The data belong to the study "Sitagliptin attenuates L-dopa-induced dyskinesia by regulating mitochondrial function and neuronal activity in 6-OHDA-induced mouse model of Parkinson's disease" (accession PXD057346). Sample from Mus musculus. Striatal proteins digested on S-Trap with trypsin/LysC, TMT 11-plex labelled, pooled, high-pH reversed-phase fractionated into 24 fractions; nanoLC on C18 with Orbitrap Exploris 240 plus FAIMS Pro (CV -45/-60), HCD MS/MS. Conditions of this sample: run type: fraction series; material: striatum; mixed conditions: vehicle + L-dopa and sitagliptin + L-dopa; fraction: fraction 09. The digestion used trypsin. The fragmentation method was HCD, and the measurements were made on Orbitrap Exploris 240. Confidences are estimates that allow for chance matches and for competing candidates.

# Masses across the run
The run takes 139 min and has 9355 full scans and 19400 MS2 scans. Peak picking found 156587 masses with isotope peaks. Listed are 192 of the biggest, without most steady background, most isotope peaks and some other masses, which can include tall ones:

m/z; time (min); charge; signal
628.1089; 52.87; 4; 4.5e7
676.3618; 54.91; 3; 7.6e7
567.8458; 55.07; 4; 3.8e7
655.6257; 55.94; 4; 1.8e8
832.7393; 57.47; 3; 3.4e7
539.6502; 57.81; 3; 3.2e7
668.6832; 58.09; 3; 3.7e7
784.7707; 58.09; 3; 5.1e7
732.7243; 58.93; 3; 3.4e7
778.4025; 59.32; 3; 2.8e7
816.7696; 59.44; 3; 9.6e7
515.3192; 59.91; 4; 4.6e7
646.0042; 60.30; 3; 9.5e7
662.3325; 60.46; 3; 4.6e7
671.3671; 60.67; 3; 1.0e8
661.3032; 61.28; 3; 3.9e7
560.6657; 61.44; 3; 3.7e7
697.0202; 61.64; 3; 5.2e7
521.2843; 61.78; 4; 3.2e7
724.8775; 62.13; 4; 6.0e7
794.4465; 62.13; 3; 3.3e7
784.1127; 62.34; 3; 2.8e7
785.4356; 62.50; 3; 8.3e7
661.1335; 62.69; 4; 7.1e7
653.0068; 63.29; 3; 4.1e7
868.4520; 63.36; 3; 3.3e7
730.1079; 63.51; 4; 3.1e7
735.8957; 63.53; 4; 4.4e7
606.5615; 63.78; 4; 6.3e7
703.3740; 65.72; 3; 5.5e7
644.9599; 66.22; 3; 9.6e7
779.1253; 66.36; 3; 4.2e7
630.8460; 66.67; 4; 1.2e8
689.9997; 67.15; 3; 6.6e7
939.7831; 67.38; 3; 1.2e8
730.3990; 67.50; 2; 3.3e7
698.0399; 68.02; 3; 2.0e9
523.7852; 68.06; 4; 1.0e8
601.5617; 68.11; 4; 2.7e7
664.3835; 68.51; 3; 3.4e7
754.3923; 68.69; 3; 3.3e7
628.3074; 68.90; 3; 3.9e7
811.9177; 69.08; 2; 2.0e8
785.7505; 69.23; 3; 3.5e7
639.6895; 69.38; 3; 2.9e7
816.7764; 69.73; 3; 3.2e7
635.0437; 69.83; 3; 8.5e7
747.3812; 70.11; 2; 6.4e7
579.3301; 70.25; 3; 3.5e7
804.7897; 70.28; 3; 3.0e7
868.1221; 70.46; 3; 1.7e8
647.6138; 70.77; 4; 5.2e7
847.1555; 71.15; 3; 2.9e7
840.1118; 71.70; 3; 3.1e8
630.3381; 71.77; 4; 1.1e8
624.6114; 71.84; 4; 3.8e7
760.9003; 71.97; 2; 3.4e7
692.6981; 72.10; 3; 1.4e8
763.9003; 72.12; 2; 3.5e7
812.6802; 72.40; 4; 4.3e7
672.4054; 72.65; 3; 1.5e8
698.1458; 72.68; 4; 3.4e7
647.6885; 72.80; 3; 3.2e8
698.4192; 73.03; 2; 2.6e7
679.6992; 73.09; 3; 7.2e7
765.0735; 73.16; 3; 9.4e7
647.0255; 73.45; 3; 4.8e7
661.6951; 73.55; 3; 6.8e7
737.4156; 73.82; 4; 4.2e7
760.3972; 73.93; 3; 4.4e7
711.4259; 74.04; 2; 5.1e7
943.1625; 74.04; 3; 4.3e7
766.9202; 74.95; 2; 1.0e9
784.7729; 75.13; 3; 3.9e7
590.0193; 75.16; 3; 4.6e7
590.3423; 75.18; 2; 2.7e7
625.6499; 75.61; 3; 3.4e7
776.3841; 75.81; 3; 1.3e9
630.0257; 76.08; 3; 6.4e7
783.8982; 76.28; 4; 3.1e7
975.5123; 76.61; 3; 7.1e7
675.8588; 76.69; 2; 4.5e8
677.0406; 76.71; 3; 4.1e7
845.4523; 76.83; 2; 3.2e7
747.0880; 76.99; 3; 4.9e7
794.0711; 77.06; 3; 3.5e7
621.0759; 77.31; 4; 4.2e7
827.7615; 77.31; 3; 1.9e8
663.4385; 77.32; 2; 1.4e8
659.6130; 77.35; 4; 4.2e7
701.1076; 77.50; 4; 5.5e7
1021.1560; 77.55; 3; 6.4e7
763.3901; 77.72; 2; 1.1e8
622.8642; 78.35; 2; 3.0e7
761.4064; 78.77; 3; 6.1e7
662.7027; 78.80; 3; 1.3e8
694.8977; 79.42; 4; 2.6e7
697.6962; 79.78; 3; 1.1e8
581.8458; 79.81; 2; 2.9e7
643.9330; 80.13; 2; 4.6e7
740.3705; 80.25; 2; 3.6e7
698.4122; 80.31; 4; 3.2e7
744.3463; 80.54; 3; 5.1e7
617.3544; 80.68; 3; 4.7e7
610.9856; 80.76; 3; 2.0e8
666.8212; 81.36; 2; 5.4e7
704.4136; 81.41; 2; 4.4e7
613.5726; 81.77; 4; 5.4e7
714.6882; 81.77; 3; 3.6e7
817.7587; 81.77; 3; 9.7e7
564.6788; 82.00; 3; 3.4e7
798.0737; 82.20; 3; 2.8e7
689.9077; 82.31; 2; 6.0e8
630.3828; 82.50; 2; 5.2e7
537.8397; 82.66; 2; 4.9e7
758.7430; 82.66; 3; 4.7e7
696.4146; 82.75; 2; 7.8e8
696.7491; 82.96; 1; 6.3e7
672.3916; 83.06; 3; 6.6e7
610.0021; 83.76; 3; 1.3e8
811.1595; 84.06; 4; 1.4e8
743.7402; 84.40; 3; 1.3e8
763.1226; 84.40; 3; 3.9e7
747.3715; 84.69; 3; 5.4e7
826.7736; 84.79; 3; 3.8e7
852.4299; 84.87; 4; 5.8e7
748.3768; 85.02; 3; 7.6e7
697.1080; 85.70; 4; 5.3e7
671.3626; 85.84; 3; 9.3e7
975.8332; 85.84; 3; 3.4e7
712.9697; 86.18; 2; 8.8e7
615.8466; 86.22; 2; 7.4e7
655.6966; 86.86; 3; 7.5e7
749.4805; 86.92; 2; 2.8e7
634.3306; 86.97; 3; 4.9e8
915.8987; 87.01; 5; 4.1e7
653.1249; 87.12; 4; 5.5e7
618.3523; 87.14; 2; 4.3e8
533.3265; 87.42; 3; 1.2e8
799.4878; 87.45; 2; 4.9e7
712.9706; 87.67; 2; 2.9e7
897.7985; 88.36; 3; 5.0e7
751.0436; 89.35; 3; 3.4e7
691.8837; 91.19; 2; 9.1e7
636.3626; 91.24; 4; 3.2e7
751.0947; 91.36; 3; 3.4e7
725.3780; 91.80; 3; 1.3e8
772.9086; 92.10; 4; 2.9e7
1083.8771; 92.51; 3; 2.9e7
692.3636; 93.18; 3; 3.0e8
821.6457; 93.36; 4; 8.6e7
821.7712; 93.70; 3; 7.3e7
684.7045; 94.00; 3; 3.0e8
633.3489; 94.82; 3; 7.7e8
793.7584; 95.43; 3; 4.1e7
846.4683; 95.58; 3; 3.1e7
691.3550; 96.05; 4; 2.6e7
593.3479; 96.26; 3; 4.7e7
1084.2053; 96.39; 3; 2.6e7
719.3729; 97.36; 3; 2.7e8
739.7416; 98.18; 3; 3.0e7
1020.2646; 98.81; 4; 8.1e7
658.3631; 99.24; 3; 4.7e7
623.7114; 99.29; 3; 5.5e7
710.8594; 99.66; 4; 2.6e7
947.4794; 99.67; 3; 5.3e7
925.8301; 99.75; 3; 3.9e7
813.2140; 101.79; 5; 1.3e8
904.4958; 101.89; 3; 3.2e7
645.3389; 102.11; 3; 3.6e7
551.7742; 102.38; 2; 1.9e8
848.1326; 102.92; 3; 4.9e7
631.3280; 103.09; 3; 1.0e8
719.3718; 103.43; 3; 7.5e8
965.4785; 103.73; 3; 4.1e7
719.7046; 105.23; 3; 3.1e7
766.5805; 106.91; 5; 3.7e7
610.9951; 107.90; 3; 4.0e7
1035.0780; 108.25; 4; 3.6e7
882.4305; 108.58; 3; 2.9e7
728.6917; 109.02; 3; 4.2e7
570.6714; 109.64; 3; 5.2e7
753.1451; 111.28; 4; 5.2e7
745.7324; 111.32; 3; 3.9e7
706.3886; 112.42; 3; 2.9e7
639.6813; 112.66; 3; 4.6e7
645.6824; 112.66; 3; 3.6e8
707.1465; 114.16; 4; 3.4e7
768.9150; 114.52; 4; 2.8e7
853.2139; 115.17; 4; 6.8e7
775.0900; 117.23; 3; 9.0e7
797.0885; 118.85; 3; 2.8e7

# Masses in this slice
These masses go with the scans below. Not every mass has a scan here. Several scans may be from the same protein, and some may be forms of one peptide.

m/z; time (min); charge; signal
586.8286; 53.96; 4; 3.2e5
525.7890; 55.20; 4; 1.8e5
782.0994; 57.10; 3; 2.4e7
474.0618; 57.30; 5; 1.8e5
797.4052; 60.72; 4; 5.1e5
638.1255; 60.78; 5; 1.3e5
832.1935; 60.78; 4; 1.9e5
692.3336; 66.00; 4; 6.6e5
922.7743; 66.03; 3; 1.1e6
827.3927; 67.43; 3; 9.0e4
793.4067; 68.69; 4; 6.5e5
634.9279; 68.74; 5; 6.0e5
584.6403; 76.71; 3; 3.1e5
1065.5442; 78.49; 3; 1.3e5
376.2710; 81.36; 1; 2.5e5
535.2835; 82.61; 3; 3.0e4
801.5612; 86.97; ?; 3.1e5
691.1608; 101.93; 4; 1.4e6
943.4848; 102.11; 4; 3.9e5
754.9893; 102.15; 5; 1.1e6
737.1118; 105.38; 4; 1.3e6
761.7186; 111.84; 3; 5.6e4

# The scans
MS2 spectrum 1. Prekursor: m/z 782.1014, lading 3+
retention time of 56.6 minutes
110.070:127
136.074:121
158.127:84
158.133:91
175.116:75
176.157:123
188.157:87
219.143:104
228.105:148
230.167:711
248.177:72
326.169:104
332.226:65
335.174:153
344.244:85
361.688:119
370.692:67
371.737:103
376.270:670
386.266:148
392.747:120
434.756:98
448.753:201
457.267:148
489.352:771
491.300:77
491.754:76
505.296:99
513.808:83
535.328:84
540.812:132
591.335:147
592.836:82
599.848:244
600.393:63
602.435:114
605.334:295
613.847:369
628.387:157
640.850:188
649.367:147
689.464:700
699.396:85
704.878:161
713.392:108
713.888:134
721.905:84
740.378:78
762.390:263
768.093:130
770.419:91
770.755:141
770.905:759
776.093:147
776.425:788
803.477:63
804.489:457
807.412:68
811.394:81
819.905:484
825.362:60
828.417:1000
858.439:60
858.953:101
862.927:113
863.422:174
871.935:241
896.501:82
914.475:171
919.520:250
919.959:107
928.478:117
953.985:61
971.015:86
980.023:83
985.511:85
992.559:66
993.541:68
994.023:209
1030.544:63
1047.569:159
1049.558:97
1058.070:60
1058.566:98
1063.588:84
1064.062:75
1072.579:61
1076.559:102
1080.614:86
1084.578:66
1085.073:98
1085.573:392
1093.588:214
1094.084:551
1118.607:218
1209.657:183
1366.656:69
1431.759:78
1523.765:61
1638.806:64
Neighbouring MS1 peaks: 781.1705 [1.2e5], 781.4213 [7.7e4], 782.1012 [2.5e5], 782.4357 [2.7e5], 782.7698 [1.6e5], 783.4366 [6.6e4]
Peaks accounted for: 376.270 [y1] | 489.352 [y2] | 602.435 [y3] | 689.464 [y4] | 804.489 [y5] | 919.520 [y6] | 1047.569 [y7] | 1118.607 [y8] | 1431.759 [y11] | 858.953 [y13^2] | 980.023 [y15^2] | 386.266 [b1] | 628.387 [b3] | 392.747 [b4^2] | 457.267 [b5^2] | 513.808 [b6^2] | 613.847 [b8^2] | 649.367 [b9^2] | 713.392 [b10^2] | 770.905 [b11^2] | 828.417 [b12^2] | 871.935 [b13^2] | 928.478 [b14^2] | 1030.544 [y7-NH3] | 914.475 [y14-H2O^2] | 971.015 [y15-H2O^2] | 896.501 [b5-NH3] | 448.753 [b5-NH3^2] | 505.296 [b6-NH3^2] | 1080.614 [b7-NH3] | 540.812 [b7-NH3^2] | 1209.657 [b8-NH3] | 605.334 [b8-NH3^2] | 640.850 [b9-NH3^2] | 704.878 [b10-NH3^2] | 1523.765 [b11-NH3] | 762.390 [b11-NH3^2] | 1638.806 [b12-NH3] | 819.905 [b12-NH3^2] | 862.927 [b13-H2O^2] | 863.422 [b13-NH3^2] | 919.959 [b14-NH3^2] | 600.393 [a3] | 776.093 [precursor-H2O^3] | 776.425 [precursor-NH3^3] | 230.167 [intact tag] | 713.888 [b10^2 13C]
Suggested sequence: [+229.1629]-RIERELAEAQDDSILK[+229.1629]
Conf.: 99%
Other candidates: n/a
Protein: ATP synthase F(0) complex subunit e, mitochondrial (Atp5me, Q06185)

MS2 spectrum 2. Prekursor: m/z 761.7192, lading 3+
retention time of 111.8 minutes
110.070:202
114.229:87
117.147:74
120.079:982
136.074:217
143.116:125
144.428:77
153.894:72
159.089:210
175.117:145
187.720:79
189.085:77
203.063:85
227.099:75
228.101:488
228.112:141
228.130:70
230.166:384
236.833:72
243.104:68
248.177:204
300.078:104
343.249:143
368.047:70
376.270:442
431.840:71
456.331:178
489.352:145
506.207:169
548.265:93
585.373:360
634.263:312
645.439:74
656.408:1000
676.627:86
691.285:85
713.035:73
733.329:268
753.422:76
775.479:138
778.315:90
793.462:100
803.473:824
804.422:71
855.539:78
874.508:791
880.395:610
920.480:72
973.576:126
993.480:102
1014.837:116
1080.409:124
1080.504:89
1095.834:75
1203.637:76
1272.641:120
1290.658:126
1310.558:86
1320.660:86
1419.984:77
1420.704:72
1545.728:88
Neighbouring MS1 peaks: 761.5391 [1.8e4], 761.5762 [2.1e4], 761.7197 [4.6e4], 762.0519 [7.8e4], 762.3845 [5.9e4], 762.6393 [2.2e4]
Peaks accounted for: 175.117 [y1] | 506.207 [y4] | 634.263 [y5] | 733.329 [y6] | 880.395 [y7] | 993.480 [y8] | 1080.504 [y9] | 1310.558 [y11] | 343.249 [b1] | 456.331 [b2] | 585.373 [b3] | 656.408 [b4] | 803.473 [b5] | 874.508 [b6] | 973.576 [b7] | 1203.637 [b9] | 1290.658 [b10] | 1272.641 [b10-H2O] | 775.479 [a5] | 203.063 [int. DS] | 228.130 [int. VQ] | 243.104 [int. QN] | 120.079 [imm. F] | 230.166 [intact tag]
Suggested sequence: [+229.1629]-ILEAFAVDDSIFVQNC[+57.0215]GR
Conf.: 99%
Other candidates: n/a
Protein: Phosphatidylinositol 3,4,5-trisphosphate-dependent Rac exchanger 1 protein (Prex1, Q69ZK0)

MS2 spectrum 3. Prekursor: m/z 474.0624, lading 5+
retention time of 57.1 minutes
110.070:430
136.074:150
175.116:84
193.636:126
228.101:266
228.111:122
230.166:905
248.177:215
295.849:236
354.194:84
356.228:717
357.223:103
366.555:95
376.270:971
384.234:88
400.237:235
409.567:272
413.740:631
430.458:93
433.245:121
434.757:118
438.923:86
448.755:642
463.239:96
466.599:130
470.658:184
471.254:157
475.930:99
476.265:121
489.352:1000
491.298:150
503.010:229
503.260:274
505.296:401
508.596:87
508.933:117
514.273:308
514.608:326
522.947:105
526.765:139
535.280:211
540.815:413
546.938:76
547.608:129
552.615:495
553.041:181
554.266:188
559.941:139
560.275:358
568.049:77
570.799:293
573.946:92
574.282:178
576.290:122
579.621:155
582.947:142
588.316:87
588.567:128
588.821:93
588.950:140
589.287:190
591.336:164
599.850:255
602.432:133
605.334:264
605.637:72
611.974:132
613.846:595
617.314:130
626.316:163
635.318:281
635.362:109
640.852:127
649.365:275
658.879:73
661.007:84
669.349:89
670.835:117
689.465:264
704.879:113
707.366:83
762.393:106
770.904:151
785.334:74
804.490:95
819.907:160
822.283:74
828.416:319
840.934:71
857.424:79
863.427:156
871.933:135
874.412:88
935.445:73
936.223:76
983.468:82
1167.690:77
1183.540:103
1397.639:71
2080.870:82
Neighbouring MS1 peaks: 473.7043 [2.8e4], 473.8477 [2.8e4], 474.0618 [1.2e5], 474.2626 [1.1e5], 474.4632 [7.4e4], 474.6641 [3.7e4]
Against scan 1, this peptide measures about 21.99 Da heavier. Shared peaks include that scan's b8^2, b9^2, b11^2, y1, y2, y3 and y4.
Peaks accounted for: 376.270 [y1] | 489.352 [y2] | 602.432 [y3] | 689.465 [y4] | 413.740 [y5^2] | 471.254 [y6^2] | 535.280 [y7^2] | 570.799 [y8^2] | 635.318 [y9^2] | 670.835 [y10^2] | 661.007 [y15^3] | 193.636 [b1^2] | 366.555 [b7^3] | 613.846 [b8^2] | 409.567 [b8^3] | 649.365 [b9^2] | 433.245 [b9^3] | 475.930 [b10^3] | 770.904 [b11^2] | 514.273 [b11^3] | 559.941 [b12^3] | 588.950 [b13^3] | 526.765 [y7-NH3^2] | 626.316 [y9-H2O^2] | 384.234 [b4-NH3^2] | 448.755 [b5-NH3^2] | 505.296 [b6-NH3^2] | 540.815 [b7-NH3^2] | 605.334 [b8-NH3^2] | 640.852 [b9-NH3^2] | 704.879 [b10-NH3^2] | 762.393 [b11-NH3^2] | 874.412 [b13-NH3^2] | 470.658 [precursor-NH3^5] | 230.166 [intact tag] | 476.265 [b10^3 13C] | 514.608 [b11^3 13C] | 589.287 [b13^3 13C]
Suggested sequence: [+229.1629]-RIERELAEAQDDSILK[+229.1629] and a sodium ion in place of a proton (+21.982 Da), position not fixed by the fragments
Conf.: 90%
Other candidates: n/a
Protein: ATP synthase F(0) complex subunit e, mitochondrial (Atp5me, Q06185)

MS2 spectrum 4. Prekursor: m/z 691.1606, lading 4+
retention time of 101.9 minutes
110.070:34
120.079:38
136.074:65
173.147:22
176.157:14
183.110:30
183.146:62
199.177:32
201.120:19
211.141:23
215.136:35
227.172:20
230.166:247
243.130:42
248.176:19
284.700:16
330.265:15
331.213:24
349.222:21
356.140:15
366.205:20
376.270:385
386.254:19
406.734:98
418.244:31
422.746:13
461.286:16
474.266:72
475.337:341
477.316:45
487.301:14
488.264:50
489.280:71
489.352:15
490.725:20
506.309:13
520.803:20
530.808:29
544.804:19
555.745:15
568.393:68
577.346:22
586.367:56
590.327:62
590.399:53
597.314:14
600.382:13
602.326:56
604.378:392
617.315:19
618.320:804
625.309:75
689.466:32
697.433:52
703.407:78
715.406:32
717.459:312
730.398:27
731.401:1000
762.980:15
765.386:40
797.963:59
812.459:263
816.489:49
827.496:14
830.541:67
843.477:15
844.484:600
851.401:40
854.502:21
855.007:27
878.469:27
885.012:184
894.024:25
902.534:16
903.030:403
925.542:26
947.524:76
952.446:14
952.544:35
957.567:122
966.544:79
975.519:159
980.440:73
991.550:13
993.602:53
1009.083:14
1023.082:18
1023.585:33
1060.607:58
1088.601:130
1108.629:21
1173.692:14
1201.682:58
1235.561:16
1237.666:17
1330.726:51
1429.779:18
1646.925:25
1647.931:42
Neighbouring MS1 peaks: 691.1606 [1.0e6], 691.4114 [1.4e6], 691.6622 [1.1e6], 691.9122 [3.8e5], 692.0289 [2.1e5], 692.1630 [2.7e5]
Peaks accounted for: 376.270 [y1] | 475.337 [y2] | 604.378 [y3] | 717.459 [y4] | 830.541 [y5] | 993.602 [y6] | 1108.629 [y7] | 1237.666 [y8] | 797.963 [y9^2] | 854.502 [y10^2] | 903.030 [y11^2] | 331.213 [b1] | 418.244 [b2] | 489.280 [b3] | 618.320 [b4] | 731.401 [b5] | 844.484 [b6] | 957.567 [b7] | 762.980 [b10^2] | 827.496 [b11^2] | 885.012 [b12^2] | 966.544 [b13^2] | 1023.082 [b14^2] | 586.367 [y3-H2O] | 894.024 [y11-H2O^2] | 461.286 [a3] | 590.327 [a4] | 703.407 [a5] | 816.489 [a6] | 183.146 [int. LP-CO] | 199.177 [int. LL-CO] | 211.141 [int. LP] | 215.136 [int. EL-CO] | 227.172 [int. LL] | 243.130 [int. EL] | 487.301 [int. K[+229.1629]E] | 568.393 [int. PIK[+229.1629]] | 600.382 [int. IK[+229.1629]E] | 602.326 [int. K[+229.1629]ED] | 697.433 [int. PIK[+229.1629]E] | 715.406 [int. IK[+229.1629]ED] | 765.386 [int. K[+229.1629]EDY] | 812.459 [int. PIK[+229.1629]ED] | 975.519 [int. PIK[+229.1629]EDY] | 136.074 [imm. Y] | 230.166 [intact tag] | 855.007 [y10^2 13C] | 1023.585 [b14^2 13C]
Suggested sequence: [+229.1629]-TSAELLLPIK[+229.1629]EDYIIEVK[+229.1629]
Conf.: 99%
Other candidates: n/a
Protein: Contactin-3 (Cntn3, Q07409)

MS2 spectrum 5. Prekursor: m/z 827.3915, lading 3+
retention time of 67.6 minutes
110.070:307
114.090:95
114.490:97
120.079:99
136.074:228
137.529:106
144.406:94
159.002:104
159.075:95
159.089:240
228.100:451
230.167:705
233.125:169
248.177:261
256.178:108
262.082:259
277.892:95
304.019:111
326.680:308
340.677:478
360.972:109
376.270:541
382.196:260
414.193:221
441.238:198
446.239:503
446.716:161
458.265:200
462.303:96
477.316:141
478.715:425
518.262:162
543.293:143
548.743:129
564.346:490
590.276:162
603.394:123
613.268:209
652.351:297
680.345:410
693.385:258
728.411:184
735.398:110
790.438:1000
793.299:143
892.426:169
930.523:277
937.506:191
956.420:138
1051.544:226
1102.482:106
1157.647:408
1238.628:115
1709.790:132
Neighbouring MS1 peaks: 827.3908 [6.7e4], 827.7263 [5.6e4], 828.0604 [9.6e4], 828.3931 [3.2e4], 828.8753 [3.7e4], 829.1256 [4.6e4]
Peaks accounted for: 376.270 [y1] | 477.316 [y2] | 564.346 [y3] | 693.385 [y4] | 790.438 [y5] | 937.506 [y6] | 1051.544 [y8] | 446.239 [b2] | 543.293 [b3] | 680.345 [b4] | 340.677 [b4^2] | 414.193 [b5^2] | 956.420 [b6] | 478.715 [b6^2] | 892.426 [b6-CH4SO] | 613.268 [b8-H2O^2] | 652.351 [a4] | 110.070 [imm. H] | 120.079 [imm. F] | 159.089 [imm. W] | 230.167 [intact tag]
Suggested sequence: [+229.1629]-SEPHM[+15.9949]EWTWGGFPESTK[+229.1629]
Conf.: 99%
Other candidates: n/a
Protein: Phosphatidate phosphatase LPIN2 (Lpin2, Q99PI5)

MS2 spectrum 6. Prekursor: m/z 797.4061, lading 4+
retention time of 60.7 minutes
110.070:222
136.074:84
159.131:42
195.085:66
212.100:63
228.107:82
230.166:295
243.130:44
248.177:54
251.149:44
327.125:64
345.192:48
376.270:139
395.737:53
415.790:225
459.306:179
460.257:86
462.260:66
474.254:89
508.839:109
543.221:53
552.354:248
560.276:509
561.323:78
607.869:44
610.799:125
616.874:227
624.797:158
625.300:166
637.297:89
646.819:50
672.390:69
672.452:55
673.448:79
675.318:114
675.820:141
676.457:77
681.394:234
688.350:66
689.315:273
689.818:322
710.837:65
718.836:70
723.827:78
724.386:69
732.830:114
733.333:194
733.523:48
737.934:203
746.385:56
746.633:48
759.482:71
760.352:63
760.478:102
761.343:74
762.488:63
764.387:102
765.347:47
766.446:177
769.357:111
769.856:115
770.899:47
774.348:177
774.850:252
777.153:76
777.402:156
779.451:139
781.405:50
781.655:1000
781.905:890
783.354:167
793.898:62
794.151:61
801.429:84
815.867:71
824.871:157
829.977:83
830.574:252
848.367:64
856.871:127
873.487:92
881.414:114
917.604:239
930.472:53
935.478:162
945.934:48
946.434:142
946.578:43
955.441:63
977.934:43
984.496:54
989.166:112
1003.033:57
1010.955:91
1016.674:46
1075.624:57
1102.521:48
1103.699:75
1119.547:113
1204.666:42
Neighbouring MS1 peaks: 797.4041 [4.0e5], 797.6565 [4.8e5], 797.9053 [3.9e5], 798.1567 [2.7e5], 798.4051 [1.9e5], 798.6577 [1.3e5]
Peaks accounted for: 376.270 [y1] | 733.523 [y2] | 830.574 [y3] | 415.790 [y3^2] | 917.604 [y4] | 459.306 [y4^2] | 1016.674 [y5] | 508.839 [y5^2] | 1103.699 [y6] | 552.354 [y6^2] | 616.874 [y7^2] | 681.394 [y8^2] | 737.934 [y9^2] | 345.192 [b1] | 251.149 [b2^2] | 474.254 [b6^2] | 1119.547 [b8] | 560.276 [b8^2] | 624.797 [b9^2] | 689.315 [b10^2] | 732.830 [b11^2] | 783.354 [b12^2] | 856.871 [b13^2] | 977.934 [b15^2] | 607.869 [y7-H2O^2] | 672.390 [y8-H2O^2] | 688.350 [b4-NH3] | 801.429 [b5-NH3] | 930.472 [b6-NH3] | 1102.521 [b8-NH3] | 723.827 [b11-H2O^2] | 774.348 [b12-H2O^2] | 774.850 [b12-NH3^2] | 848.367 [b13-NH3^2] | 781.405 [precursor-CH4SO^4] | 230.166 [intact tag] | 625.300 [b9^2 13C] | 689.818 [b10^2 13C] | 733.333 [b11^2 13C]
Suggested sequence: [+229.1629]-DRFGLEGDEESTM[+15.9949]LEESVSPK[+229.1629]K[+229.1629]
Conf.: 99%
Other candidates: n/a
Protein: Talin-2 (Tln2, Q71LX4)

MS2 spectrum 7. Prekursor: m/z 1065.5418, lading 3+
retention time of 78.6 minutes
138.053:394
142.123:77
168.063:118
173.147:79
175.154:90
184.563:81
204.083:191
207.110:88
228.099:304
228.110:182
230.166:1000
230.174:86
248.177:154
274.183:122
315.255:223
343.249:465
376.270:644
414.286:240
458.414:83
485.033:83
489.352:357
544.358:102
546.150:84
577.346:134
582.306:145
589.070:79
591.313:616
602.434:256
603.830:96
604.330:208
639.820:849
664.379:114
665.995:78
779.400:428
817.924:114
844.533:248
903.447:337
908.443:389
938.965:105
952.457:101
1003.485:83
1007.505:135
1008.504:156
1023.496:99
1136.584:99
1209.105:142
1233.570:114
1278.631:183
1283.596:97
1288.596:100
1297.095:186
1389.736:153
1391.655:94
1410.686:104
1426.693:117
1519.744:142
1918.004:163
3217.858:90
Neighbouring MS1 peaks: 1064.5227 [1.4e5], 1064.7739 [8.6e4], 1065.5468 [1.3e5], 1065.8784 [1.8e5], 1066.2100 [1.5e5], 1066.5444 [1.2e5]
Peaks accounted for: 376.270 [y1] | 489.352 [y2] | 602.434 [y3] | 844.533 [y5] | 1389.736 [y11] | 1426.693 [y24^2] | 343.249 [b1] | 414.286 [b2] | 577.346 [b3] | 664.379 [b4] | 779.400 [b5] | 908.443 [b6] | 1007.505 [b7] | 582.306 [b8^2] | 1278.631 [b9] | 639.820 [b9^2] | 903.447 [b14^2] | 938.965 [b15^2] | 1297.095 [b22^2] | 315.255 [a1] | 230.166 [intact tag] | 1008.504 [b7 13C]
Suggested sequence: [+229.1629]-IAYSDEVRN[+0.9840]ELLGDAGNSSENQLIK[+229.1629]
Conf.: 99%
Other candidates: n/a
Protein: a variant or close relative of Vesicle transport through interaction with t-SNAREs homolog 1A (Vti1a, O89116)

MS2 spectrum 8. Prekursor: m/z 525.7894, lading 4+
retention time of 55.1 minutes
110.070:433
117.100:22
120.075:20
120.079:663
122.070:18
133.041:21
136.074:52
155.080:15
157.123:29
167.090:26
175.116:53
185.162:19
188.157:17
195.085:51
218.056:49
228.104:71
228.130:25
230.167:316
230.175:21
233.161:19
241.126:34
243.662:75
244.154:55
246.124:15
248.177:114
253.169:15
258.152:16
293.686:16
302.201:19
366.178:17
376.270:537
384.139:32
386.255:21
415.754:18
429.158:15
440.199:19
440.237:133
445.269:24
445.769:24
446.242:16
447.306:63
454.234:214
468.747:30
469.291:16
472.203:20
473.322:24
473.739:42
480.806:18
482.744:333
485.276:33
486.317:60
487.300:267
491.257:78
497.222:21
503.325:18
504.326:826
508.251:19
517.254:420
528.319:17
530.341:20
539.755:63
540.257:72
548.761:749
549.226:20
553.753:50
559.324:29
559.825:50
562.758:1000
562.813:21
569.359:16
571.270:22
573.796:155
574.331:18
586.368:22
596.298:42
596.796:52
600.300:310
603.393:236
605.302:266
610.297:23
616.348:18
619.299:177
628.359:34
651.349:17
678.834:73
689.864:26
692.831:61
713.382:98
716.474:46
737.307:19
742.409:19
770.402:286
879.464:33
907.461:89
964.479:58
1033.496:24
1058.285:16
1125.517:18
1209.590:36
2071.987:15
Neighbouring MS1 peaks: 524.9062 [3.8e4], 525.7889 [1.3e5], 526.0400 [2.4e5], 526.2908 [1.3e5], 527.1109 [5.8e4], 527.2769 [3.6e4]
Peaks accounted for: 376.270 [y1] | 504.326 [y2] | 603.393 [y3] | 302.201 [y3^2] | 716.474 [y4] | 258.152 [b2] | 485.276 [b4] | 600.300 [b5] | 713.382 [b6] | 770.402 [b7] | 907.461 [b8] | 454.234 [b8^2] | 964.479 [b9] | 482.744 [b9^2] | 562.758 [b10^2] | 619.299 [b11^2] | 692.831 [b12^2] | 486.317 [y2-H2O] | 487.300 [y2-NH3] | 244.154 [y2-NH3^2] | 586.368 [y3-NH3] | 293.686 [y3-NH3^2] | 742.409 [y11-NH3^2] | 241.126 [b2-NH3] | 473.739 [b9-H2O^2] | 553.753 [b10-H2O^2] | 610.297 [b11-H2O^2] | 879.464 [a8] | 167.090 [int. GH-CO] | 195.085 [int. GH] | 218.056 [int. GC[+57.0215]] | 228.130 [int. VQ] | 110.070 [imm. H] | 120.079 [imm. F] | 133.041 [imm. C(cam)] | 230.167 [intact tag]
Suggested sequence: TRVQDLGHGC[+57.0215]IFLVQK[+229.1629]
Conf.: 99%
Other candidates: n/a
Protein: Talin-2 (Tln2, Q71LX4)

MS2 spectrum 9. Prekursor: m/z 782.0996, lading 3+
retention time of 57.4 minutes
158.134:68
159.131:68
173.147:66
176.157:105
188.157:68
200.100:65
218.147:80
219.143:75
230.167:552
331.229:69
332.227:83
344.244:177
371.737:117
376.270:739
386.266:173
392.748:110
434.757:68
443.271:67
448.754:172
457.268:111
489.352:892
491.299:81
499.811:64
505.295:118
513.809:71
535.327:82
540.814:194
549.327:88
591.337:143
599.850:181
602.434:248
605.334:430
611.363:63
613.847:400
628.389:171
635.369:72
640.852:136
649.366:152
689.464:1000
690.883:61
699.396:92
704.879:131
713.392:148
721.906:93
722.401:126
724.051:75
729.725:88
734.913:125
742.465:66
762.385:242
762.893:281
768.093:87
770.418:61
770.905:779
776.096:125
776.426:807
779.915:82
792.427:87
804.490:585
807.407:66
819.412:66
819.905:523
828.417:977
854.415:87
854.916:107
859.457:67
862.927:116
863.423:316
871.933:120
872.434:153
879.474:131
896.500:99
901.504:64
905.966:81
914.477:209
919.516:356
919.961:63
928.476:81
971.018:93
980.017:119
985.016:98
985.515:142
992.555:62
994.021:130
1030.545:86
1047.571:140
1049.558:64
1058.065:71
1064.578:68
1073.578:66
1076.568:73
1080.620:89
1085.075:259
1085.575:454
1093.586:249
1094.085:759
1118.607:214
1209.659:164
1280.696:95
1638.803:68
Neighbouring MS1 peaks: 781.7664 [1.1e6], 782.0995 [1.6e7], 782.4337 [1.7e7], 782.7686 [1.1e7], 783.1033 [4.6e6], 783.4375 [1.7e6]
Same precursor as scan 1. Recurring here: that scan's y2, y3, y4, y5, y6, y7, y8 and y15^2.
Peaks accounted for: 376.270 [y1] | 489.352 [y2] | 602.434 [y3] | 689.464 [y4] | 804.490 [y5] | 919.516 [y6] | 1047.571 [y7] | 1118.607 [y8] | 980.017 [y15^2] | 386.266 [b1] | 628.389 [b3] | 392.748 [b4^2] | 457.268 [b5^2] | 513.809 [b6^2] | 549.327 [b7^2] | 613.847 [b8^2] | 649.366 [b9^2] | 713.392 [b10^2] | 770.905 [b11^2] | 828.417 [b12^2] | 871.933 [b13^2] | 928.476 [b14^2] | 985.016 [b15^2] | 901.504 [y6-H2O] | 1030.545 [y7-NH3] | 914.477 [y14-H2O^2] | 971.018 [y15-H2O^2] | 611.363 [b3-NH3] | 896.500 [b5-NH3] | 448.754 [b5-NH3^2] | 505.295 [b6-NH3^2] | 1080.620 [b7-NH3] | 540.814 [b7-NH3^2] | 1209.659 [b8-NH3] | 605.334 [b8-NH3^2] | 1280.696 [b9-NH3] | 640.852 [b9-NH3^2] | 704.879 [b10-NH3^2] | 1638.803 [b12-NH3] | 819.412 [b12-H2O^2] | 819.905 [b12-NH3^2] | 862.927 [b13-H2O^2] | 863.423 [b13-NH3^2] | 919.961 [b14-NH3^2] | 776.096 [precursor-H2O^3] | 776.426 [precursor-NH3^3] | 200.100 [int. AQ] | 230.167 [intact tag] | 872.434 [b13^2 13C] | 985.515 [b15^2 13C]
Suggested sequence: [+229.1629]-RIERELAEAQDDSILK[+229.1629]
Conf.: 99%
Other candidates: n/a
Protein: ATP synthase F(0) complex subunit e, mitochondrial (Atp5me, Q06185)

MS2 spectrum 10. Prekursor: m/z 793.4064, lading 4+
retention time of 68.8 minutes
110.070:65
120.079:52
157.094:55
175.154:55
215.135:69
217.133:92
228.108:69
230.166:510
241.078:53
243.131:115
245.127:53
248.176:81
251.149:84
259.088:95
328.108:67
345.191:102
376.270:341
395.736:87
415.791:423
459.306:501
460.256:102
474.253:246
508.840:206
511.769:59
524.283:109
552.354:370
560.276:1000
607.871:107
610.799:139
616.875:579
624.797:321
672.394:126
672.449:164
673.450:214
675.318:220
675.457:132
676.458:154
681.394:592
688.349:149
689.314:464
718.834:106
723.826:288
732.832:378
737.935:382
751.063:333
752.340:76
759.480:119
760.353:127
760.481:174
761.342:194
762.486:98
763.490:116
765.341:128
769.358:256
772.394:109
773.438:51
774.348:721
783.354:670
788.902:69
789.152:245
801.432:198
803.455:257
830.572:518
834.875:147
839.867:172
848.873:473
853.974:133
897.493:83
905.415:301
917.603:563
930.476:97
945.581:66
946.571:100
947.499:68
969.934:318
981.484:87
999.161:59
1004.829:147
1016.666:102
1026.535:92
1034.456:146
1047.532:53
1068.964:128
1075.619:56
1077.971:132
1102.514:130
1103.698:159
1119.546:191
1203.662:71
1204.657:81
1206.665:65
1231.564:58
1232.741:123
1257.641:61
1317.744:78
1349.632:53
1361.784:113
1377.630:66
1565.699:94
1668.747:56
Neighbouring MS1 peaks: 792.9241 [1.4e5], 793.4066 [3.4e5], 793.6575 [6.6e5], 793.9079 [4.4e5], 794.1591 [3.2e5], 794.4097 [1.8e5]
Against scan 6, this peptide measures about 16.00 Da lighter. Shared peaks include that scan's y4^2, y5, y5^2, y6, y6^2, y7^2, y8^2 and y9^2. Moved by the same mass, divided by the ion's charge: scan 6's b13^2 to 848.873, b15^2 to 969.934.
Peaks accounted for: 376.270 [y1] | 830.572 [y3] | 415.791 [y3^2] | 917.603 [y4] | 459.306 [y4^2] | 1016.666 [y5] | 508.840 [y5^2] | 1103.698 [y6] | 552.354 [y6^2] | 1232.741 [y7] | 616.875 [y7^2] | 1361.784 [y8] | 681.394 [y8^2] | 737.935 [y9^2] | 803.455 [y10^2] | 853.974 [y11^2] | 897.493 [y12^2] | 1026.535 [y14^2] | 345.191 [b1] | 251.149 [b2^2] | 947.499 [b6] | 474.253 [b6^2] | 1119.546 [b8] | 560.276 [b8^2] | 624.797 [b9^2] | 1377.630 [b10] | 689.314 [b10^2] | 732.832 [b11^2] | 1565.699 [b12] | 783.354 [b12^2] | 848.873 [b13^2] | 905.415 [b14^2] | 969.934 [b15^2] | 1034.456 [b16^2] | 1077.971 [b17^2] | 607.871 [y7-H2O^2] | 672.394 [y8-H2O^2] | 688.349 [b4-NH3] | 801.432 [b5-NH3] | 930.476 [b6-NH3] | 1102.514 [b8-NH3] | 1231.564 [b9-NH3] | 723.826 [b11-H2O^2] | 774.348 [b12-H2O^2] | 839.867 [b13-H2O^2] | 1068.964 [b17-H2O^2] | 1349.632 [a10] | 788.902 [precursor-H2O^4] | 789.152 [precursor-NH3^4] | 215.135 [int. LE-CO] | 217.133 [int. ML-CO] | 241.078 [int. EE-H2O] | 243.131 [int. LE] | 245.127 [int. ML] | 259.088 [int. EE] | 120.079 [imm. F] | 230.166 [intact tag]
Suggested sequence: [+229.1629]-DRFGLEGDEESTMLEESVSPK[+229.1629]K[+229.1629]
Conf.: 99%
Other candidates: n/a
Protein: Talin-2 (Tln2, Q71LX4)

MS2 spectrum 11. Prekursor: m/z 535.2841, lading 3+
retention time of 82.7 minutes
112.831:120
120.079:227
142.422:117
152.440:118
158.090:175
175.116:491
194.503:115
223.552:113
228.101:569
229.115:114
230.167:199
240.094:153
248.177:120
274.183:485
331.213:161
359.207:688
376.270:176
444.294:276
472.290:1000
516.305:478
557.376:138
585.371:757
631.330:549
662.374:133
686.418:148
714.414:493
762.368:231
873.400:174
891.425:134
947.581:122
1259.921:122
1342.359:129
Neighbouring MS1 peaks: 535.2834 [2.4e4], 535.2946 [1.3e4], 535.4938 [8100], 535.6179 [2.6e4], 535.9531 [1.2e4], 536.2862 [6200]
Peaks accounted for: 175.116 [y1] | 274.183 [y2] | 516.305 [y4] | 631.330 [y5] | 762.368 [y6] | 359.207 [b1] | 472.290 [b2] | 585.371 [b3] | 714.414 [b4] | 158.090 [y1-NH3] | 873.400 [y7-NH3] | 331.213 [a1] | 444.294 [a2] | 557.376 [a3] | 686.418 [a4] | 229.115 [int. DL] | 230.167 [intact tag]
Suggested sequence: [+229.1629]-ELLEQMDLEVR
Conf.: 99%
Other candidates: n/a
Protein: Vesicle transport through interaction with t-SNAREs homolog 1A (Vti1a, O89116)

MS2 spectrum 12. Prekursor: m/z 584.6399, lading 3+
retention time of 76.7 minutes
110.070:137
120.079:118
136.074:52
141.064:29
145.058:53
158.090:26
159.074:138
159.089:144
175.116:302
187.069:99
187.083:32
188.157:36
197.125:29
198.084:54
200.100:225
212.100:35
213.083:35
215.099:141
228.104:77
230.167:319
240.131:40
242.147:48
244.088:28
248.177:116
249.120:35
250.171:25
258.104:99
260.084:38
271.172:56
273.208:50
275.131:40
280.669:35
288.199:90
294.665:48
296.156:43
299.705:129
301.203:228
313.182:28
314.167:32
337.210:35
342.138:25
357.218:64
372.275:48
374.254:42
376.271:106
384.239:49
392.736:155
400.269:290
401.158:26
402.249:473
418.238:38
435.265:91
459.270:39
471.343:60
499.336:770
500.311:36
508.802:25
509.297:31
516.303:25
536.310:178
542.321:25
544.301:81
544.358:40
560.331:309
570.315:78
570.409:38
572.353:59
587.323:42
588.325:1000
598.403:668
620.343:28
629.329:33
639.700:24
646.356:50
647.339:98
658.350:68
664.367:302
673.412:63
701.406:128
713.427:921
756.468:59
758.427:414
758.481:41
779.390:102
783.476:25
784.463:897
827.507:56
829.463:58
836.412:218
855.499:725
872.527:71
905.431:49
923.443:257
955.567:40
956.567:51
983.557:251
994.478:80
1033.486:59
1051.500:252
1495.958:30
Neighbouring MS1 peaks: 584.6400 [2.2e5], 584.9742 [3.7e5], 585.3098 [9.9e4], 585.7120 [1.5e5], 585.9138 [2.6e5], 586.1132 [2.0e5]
Peaks accounted for: 175.116 [y1] | 288.199 [y2] | 435.265 [y3] | 536.310 [y4] | 664.367 [y5] | 779.390 [y6] | 836.412 [y7] | 923.443 [y8] | 994.478 [y9] | 1051.500 [y10] | 301.203 [b1] | 402.249 [b2] | 588.325 [b3] | 701.406 [b4] | 758.427 [b5] | 829.463 [b6] | 158.090 [y1-NH3] | 271.172 [y2-NH3] | 418.238 [y3-NH3] | 646.356 [y5-H2O] | 647.339 [y5-NH3] | 905.431 [y8-H2O] | 1033.486 [y10-H2O] | 384.239 [b2-H2O] | 570.315 [b3-H2O] | 273.208 [a1] | 374.254 [a2] | 560.331 [a3] | 673.412 [a4] | 242.147 [int. IGA] | 260.084 [int. SGD] | 120.079 [imm. F] | 159.089 [imm. W] | 230.167 [intact tag]
Suggested sequence: [+229.1629]-ATWIGASGDQTFLR
Conf.: 99%
Other candidates: n/a
Protein: E3 ubiquitin-protein ligase MYCBP2 (Mycbp2, Q7TPH6)

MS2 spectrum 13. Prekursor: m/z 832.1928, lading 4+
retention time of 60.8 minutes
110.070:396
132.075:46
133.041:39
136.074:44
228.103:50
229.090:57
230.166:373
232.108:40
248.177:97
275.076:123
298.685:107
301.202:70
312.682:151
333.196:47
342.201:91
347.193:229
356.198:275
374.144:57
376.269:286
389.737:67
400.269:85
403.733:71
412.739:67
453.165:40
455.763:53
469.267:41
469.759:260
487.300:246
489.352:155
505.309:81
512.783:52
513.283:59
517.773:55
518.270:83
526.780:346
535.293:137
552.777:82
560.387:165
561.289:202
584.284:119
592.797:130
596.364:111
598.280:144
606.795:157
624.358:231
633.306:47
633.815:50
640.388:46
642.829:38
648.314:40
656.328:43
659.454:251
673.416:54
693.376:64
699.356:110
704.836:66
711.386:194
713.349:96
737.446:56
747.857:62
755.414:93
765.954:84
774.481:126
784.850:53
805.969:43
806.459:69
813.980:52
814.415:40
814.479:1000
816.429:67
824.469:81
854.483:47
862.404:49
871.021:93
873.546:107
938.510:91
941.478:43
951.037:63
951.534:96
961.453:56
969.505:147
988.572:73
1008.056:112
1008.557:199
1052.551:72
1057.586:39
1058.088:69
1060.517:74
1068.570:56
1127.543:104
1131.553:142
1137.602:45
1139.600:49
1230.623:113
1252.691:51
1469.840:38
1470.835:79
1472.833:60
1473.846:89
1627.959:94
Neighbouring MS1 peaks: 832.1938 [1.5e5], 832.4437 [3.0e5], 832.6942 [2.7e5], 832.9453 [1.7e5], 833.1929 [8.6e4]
Peaks accounted for: 376.269 [y1] | 489.352 [y2] | 560.387 [y3] | 659.454 [y4] | 774.481 [y5] | 873.546 [y6] | 988.572 [y7] | 673.416 [y8^2] | 737.446 [y9^2] | 765.954 [y10^2] | 1627.959 [y11] | 814.479 [y11^2] | 871.021 [y12^2] | 951.037 [y13^2] | 1008.056 [y14^2] | 1057.586 [y15^2] | 1137.602 [y16^2] | 301.202 [b1] | 400.269 [b2] | 487.300 [b3] | 624.358 [b4] | 312.682 [b4^2] | 711.386 [b5] | 356.198 [b5^2] | 824.469 [b6] | 412.739 [b6^2] | 938.510 [b7] | 469.759 [b7^2] | 1052.551 [b8] | 526.780 [b8^2] | 606.795 [b9^2] | 656.328 [b10^2] | 713.349 [b11^2] | 805.969 [y11-NH3^2] | 693.376 [b5-H2O] | 347.193 [b5-H2O^2] | 806.459 [b6-H2O] | 403.733 [b6-H2O^2] | 517.773 [b8-H2O^2] | 518.270 [b8-NH3^2] | 598.280 [b9-NH3^2] | 704.836 [b11-NH3^2] | 784.850 [b12-NH3^2] | 596.364 [a4] | 229.090 [int. NN] | 275.076 [int. NC[+57.0215]] | 374.144 [int. NC[+57.0215]V] | 640.388 [int. PGQK[+229.1629]] | 755.414 [int. PGQK[+229.1629]D] | 854.483 [int. PGQK[+229.1629]DV] | 110.070 [imm. H] | 133.041 [imm. C(cam)] | 230.166 [intact tag] | 951.534 [y13^2 13C] | 1008.557 [y14^2 13C] | 1058.088 [y15^2 13C]
Suggested sequence: [+229.1629]-AVSHSLNNC[+57.0215]VNC[+57.0215]LPGQK[+229.1629]DVDVALK[+229.1629]
Conf.: 99%
Other candidates: n/a
Protein: Talin-2 (Tln2, Q71LX4)

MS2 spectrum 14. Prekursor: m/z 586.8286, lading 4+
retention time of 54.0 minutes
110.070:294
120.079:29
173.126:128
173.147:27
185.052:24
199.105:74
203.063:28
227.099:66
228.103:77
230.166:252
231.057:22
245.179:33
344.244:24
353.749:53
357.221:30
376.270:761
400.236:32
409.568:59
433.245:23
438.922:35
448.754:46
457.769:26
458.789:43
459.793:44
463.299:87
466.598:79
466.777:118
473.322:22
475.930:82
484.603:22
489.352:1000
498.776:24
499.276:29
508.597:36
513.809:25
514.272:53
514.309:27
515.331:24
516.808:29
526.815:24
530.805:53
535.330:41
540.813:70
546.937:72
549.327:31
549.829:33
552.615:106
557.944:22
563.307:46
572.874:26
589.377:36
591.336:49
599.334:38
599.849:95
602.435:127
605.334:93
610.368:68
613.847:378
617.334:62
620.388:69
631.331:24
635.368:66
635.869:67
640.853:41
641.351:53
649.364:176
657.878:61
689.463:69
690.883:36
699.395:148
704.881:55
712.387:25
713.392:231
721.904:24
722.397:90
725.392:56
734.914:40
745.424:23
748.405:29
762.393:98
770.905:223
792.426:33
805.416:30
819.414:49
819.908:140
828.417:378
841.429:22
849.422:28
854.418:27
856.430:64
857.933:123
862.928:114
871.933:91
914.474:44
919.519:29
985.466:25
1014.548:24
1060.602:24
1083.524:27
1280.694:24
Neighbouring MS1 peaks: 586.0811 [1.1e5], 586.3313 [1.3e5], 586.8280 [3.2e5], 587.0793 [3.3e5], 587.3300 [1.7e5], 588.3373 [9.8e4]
Same neutral mass as scan 1, in a different charge state, but 3 min earlier. The peaks in common include scan 1's b11^2, b12^2, b13^2, y1, y2, y3, y4 and y6.
Peaks accounted for: 376.270 [y1] | 489.352 [y2] | 245.179 [y2^2] | 602.435 [y3] | 689.463 [y4] | 919.519 [y6] | 513.809 [b6^2] | 549.327 [b7^2] | 613.847 [b8^2] | 409.568 [b8^3] | 649.364 [b9^2] | 433.245 [b9^3] | 713.392 [b10^2] | 475.930 [b10^3] | 770.905 [b11^2] | 514.272 [b11^3] | 828.417 [b12^2] | 552.615 [b12^3] | 871.933 [b13^2] | 914.474 [y14-H2O^2] | 448.754 [b5-NH3^2] | 540.813 [b7-NH3^2] | 605.334 [b8-NH3^2] | 1280.694 [b9-NH3] | 640.853 [b9-NH3^2] | 704.881 [b10-NH3^2] | 762.393 [b11-NH3^2] | 819.414 [b12-H2O^2] | 819.908 [b12-NH3^2] | 862.928 [b13-H2O^2] | 185.052 [int. DS-H2O] | 203.063 [int. DS] | 231.057 [int. DD] | 230.166 [intact tag] | 514.309 [b6^2 13C] | 549.829 [b7^2 13C] | 641.351 [b9-NH3^2 13C]
Suggested sequence: [+229.1629]-RIERELAEAQDDSILK[+229.1629]
Conf.: 99%
Other candidates: n/a
Protein: ATP synthase F(0) complex subunit e, mitochondrial (Atp5me, Q06185)

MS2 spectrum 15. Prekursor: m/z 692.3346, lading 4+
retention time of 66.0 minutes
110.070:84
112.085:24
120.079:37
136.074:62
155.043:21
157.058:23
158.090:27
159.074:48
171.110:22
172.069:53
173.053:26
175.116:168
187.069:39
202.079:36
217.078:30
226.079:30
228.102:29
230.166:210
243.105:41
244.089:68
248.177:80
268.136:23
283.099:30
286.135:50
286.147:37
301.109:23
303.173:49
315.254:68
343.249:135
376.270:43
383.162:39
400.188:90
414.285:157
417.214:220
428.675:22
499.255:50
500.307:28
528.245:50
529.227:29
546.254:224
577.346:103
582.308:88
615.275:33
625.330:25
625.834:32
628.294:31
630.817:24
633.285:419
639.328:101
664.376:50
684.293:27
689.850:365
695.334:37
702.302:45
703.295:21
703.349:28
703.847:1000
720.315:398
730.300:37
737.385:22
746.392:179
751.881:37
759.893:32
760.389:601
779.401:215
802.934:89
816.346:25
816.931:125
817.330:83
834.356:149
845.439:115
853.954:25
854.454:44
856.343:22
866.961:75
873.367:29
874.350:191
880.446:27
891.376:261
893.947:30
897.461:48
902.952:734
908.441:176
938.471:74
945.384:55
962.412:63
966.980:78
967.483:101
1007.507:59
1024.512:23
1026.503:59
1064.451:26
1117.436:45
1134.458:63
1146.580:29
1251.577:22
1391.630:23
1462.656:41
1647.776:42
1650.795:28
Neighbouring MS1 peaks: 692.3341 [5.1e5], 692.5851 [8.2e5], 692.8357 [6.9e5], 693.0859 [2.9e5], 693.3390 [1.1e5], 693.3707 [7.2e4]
Peaks accounted for: 175.116 [y1] | 303.173 [y2] | 417.214 [y3] | 546.254 [y4] | 633.285 [y5] | 720.315 [y6] | 834.356 [y7] | 891.376 [y8] | 962.412 [y9] | 1134.458 [y11] | 343.249 [b1] | 414.285 [b2] | 577.346 [b3] | 664.376 [b4] | 779.401 [b5] | 908.441 [b6] | 1007.507 [b7] | 582.308 [b8^2] | 639.328 [b9^2] | 703.847 [b10^2] | 760.389 [b11^2] | 816.931 [b12^2] | 845.439 [b13^2] | 902.952 [b14^2] | 938.471 [b15^2] | 966.980 [b16^2] | 158.090 [y1-NH3] | 286.147 [y2-NH3] | 400.188 [y3-NH3] | 528.245 [y4-H2O] | 529.227 [y4-NH3] | 615.275 [y5-H2O] | 702.302 [y6-H2O] | 703.295 [y6-NH3] | 816.346 [y7-H2O] | 817.330 [y7-NH3] | 873.367 [y8-H2O] | 874.350 [y8-NH3] | 945.384 [y9-NH3] | 1117.436 [y11-NH3] | 1146.580 [b8-NH3] | 630.817 [b9-NH3^2] | 695.334 [b10-NH3^2] | 751.881 [b11-NH3^2] | 893.947 [b14-H2O^2] | 315.254 [a1] | 880.446 [a6] | 159.074 [int. DA-CO] | 171.110 [int. LG] | 172.069 [int. GN] | 173.053 [int. GD] | 187.069 [int. DA] | 202.079 [int. NS] | 217.078 [int. SE] | 226.079 [int. NE-H2O] | 243.105 [int. NQ] | 244.089 [int. NE] | 286.135 [int. LGD] | 301.109 [int. GDAG] | 499.255 [int. EVRN] | 112.085 [imm. R-NH3] | 136.074 [imm. Y] | 230.166 [intact tag] | 967.483 [b16^2 13C]
Suggested sequence: [+229.1629]-IAYSDEVRNELLGDAGNSSENQR
Conf.: 99%
Other candidates: n/a
Protein: Vesicle transport through interaction with t-SNAREs homolog 1A (Vti1a, O89116)

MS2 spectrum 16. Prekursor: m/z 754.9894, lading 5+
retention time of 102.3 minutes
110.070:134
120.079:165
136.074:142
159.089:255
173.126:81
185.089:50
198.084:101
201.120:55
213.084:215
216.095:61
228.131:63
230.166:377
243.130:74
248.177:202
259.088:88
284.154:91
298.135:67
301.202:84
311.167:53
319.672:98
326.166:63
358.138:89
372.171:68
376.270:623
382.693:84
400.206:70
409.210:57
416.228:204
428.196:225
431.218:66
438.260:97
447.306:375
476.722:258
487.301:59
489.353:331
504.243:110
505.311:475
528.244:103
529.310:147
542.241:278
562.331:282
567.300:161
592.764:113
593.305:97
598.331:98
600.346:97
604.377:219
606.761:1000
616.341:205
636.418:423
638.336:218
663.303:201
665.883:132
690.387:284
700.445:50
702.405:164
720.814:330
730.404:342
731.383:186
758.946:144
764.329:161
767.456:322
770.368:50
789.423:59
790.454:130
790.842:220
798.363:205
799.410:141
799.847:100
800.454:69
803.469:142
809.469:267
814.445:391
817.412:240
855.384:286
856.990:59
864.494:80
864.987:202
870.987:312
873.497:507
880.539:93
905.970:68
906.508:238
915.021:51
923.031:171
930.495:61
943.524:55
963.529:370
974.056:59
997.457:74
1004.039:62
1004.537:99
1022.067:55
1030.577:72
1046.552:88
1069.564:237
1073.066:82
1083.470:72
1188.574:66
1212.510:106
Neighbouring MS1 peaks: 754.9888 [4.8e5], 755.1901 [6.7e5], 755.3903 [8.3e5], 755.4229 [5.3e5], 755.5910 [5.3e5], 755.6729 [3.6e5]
Peaks accounted for: 376.270 [y1] | 447.306 [y2] | 562.331 [y3] | 690.387 [y4] | 803.469 [y5] | 1046.552 [y7] | 702.405 [y8^2] | 758.946 [y9^2] | 809.469 [y10^2] | 873.497 [y11^2] | 923.031 [y12^2] | 1030.577 [y14^2] | 301.202 [b1] | 438.260 [b2] | 567.300 [b3] | 284.154 [b3^2] | 638.336 [b4] | 319.672 [b4^2] | 798.363 [b5] | 855.384 [b6] | 428.196 [b6^2] | 476.722 [b7^2] | 1083.470 [b8] | 542.241 [b8^2] | 1212.510 [b9] | 606.761 [b9^2] | 663.303 [b10^2] | 720.814 [b11^2] | 764.329 [b12^2] | 799.847 [b13^2] | 864.494 [y11-H2O^2] | 864.987 [y11-NH3^2] | 1022.067 [y14-NH3^2] | 790.842 [b13-H2O^2] | 770.368 [a5] | 173.126 [int. TV-CO] | 198.084 [int. NT-H2O] | 201.120 [int. TV] | 216.095 [int. NT] | 228.131 [int. LN] | 243.130 [int. EI] | 358.138 [int. PME] | 700.445 [int. QTLK[+229.1629]] | 110.070 [imm. H] | 230.166 [intact tag]
Suggested sequence: [+229.1629]-AHEAC[+57.0215]GPMEIDSALNTVQTLK[+229.1629]NELQDAK[+229.1629]
Conf.: 99%
Other candidates: n/a
Protein: Talin-2 (Tln2, Q71LX4)

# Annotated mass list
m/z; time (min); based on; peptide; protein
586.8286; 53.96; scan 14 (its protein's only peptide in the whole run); [+229.1629]-RIERELAEAQDDSILK[+229.1629]; Atp5me (rests on one peptide)
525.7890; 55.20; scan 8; TRVQDLGHGC[+57.0215]IFLVQK[+229.1629]; Tln2
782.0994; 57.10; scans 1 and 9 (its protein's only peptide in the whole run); [+229.1629]-RIERELAEAQDDSILK[+229.1629]; Atp5me (rests on one peptide)
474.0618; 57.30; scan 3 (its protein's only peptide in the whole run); [+229.1629]-RIERELAEAQDDSILK[+229.1629] with a sodium ion in place of a proton (+21.982 Da); the site is not settled; Atp5me (rests on one peptide)
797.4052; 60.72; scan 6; [+229.1629]-DRFGLEGDEESTM[+15.9949]LEESVSPK[+229.1629]K[+229.1629]; Tln2
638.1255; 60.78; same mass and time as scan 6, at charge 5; [+229.1629]-DRFGLEGDEESTM[+15.9949]LEESVSPK[+229.1629]K[+229.1629]; Tln2
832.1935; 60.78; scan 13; [+229.1629]-AVSHSLNNC[+57.0215]VNC[+57.0215]LPGQK[+229.1629]DVDVALK[+229.1629]; Tln2
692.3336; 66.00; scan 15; [+229.1629]-IAYSDEVRNELLGDAGNSSENQR; Vti1a
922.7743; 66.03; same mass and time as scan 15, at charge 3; [+229.1629]-IAYSDEVRNELLGDAGNSSENQR; Vti1a
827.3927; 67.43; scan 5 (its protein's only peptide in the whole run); [+229.1629]-SEPHM[+15.9949]EWTWGGFPESTK[+229.1629]; Lpin2 (rests on one peptide)
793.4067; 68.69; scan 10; [+229.1629]-DRFGLEGDEESTMLEESVSPK[+229.1629]K[+229.1629]; Tln2
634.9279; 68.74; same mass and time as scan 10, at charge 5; [+229.1629]-DRFGLEGDEESTMLEESVSPK[+229.1629]K[+229.1629]; Tln2
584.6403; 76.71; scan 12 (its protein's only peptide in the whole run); [+229.1629]-ATWIGASGDQTFLR; Mycbp2 (rests on one peptide)
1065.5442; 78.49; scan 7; [+229.1629]-IAYSDEVRN[+0.9840]ELLGDAGNSSENQLIK[+229.1629]; a variant or close relative of Vti1a
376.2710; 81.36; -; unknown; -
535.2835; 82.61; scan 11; [+229.1629]-ELLEQMDLEVR; Vti1a
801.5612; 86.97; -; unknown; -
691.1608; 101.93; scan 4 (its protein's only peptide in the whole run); [+229.1629]-TSAELLLPIK[+229.1629]EDYIIEVK[+229.1629]; Cntn3 (rests on one peptide)
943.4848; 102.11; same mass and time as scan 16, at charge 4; [+229.1629]-AHEAC[+57.0215]GPMEIDSALNTVQTLK[+229.1629]NELQDAK[+229.1629]; Tln2
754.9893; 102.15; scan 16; [+229.1629]-AHEAC[+57.0215]GPMEIDSALNTVQTLK[+229.1629]NELQDAK[+229.1629]; Tln2
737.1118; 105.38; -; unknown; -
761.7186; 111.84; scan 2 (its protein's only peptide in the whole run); [+229.1629]-ILEAFAVDDSIFVQNC[+57.0215]GR; Prex1 (rests on one peptide)

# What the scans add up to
- Scans 6, 8, 10, 13 and 16: 4 peptides of Talin-2 (Tln2, Q71LX4). These scans cover residues 410-431, 1044-1071, 1194-1217 and 1830-1845 of its 2375 residues.
- Scans 7, 11 and 15: 3 peptides of Vesicle transport through interaction with t-SNAREs homolog 1A (Vti1a, O89116) or of its close relatives.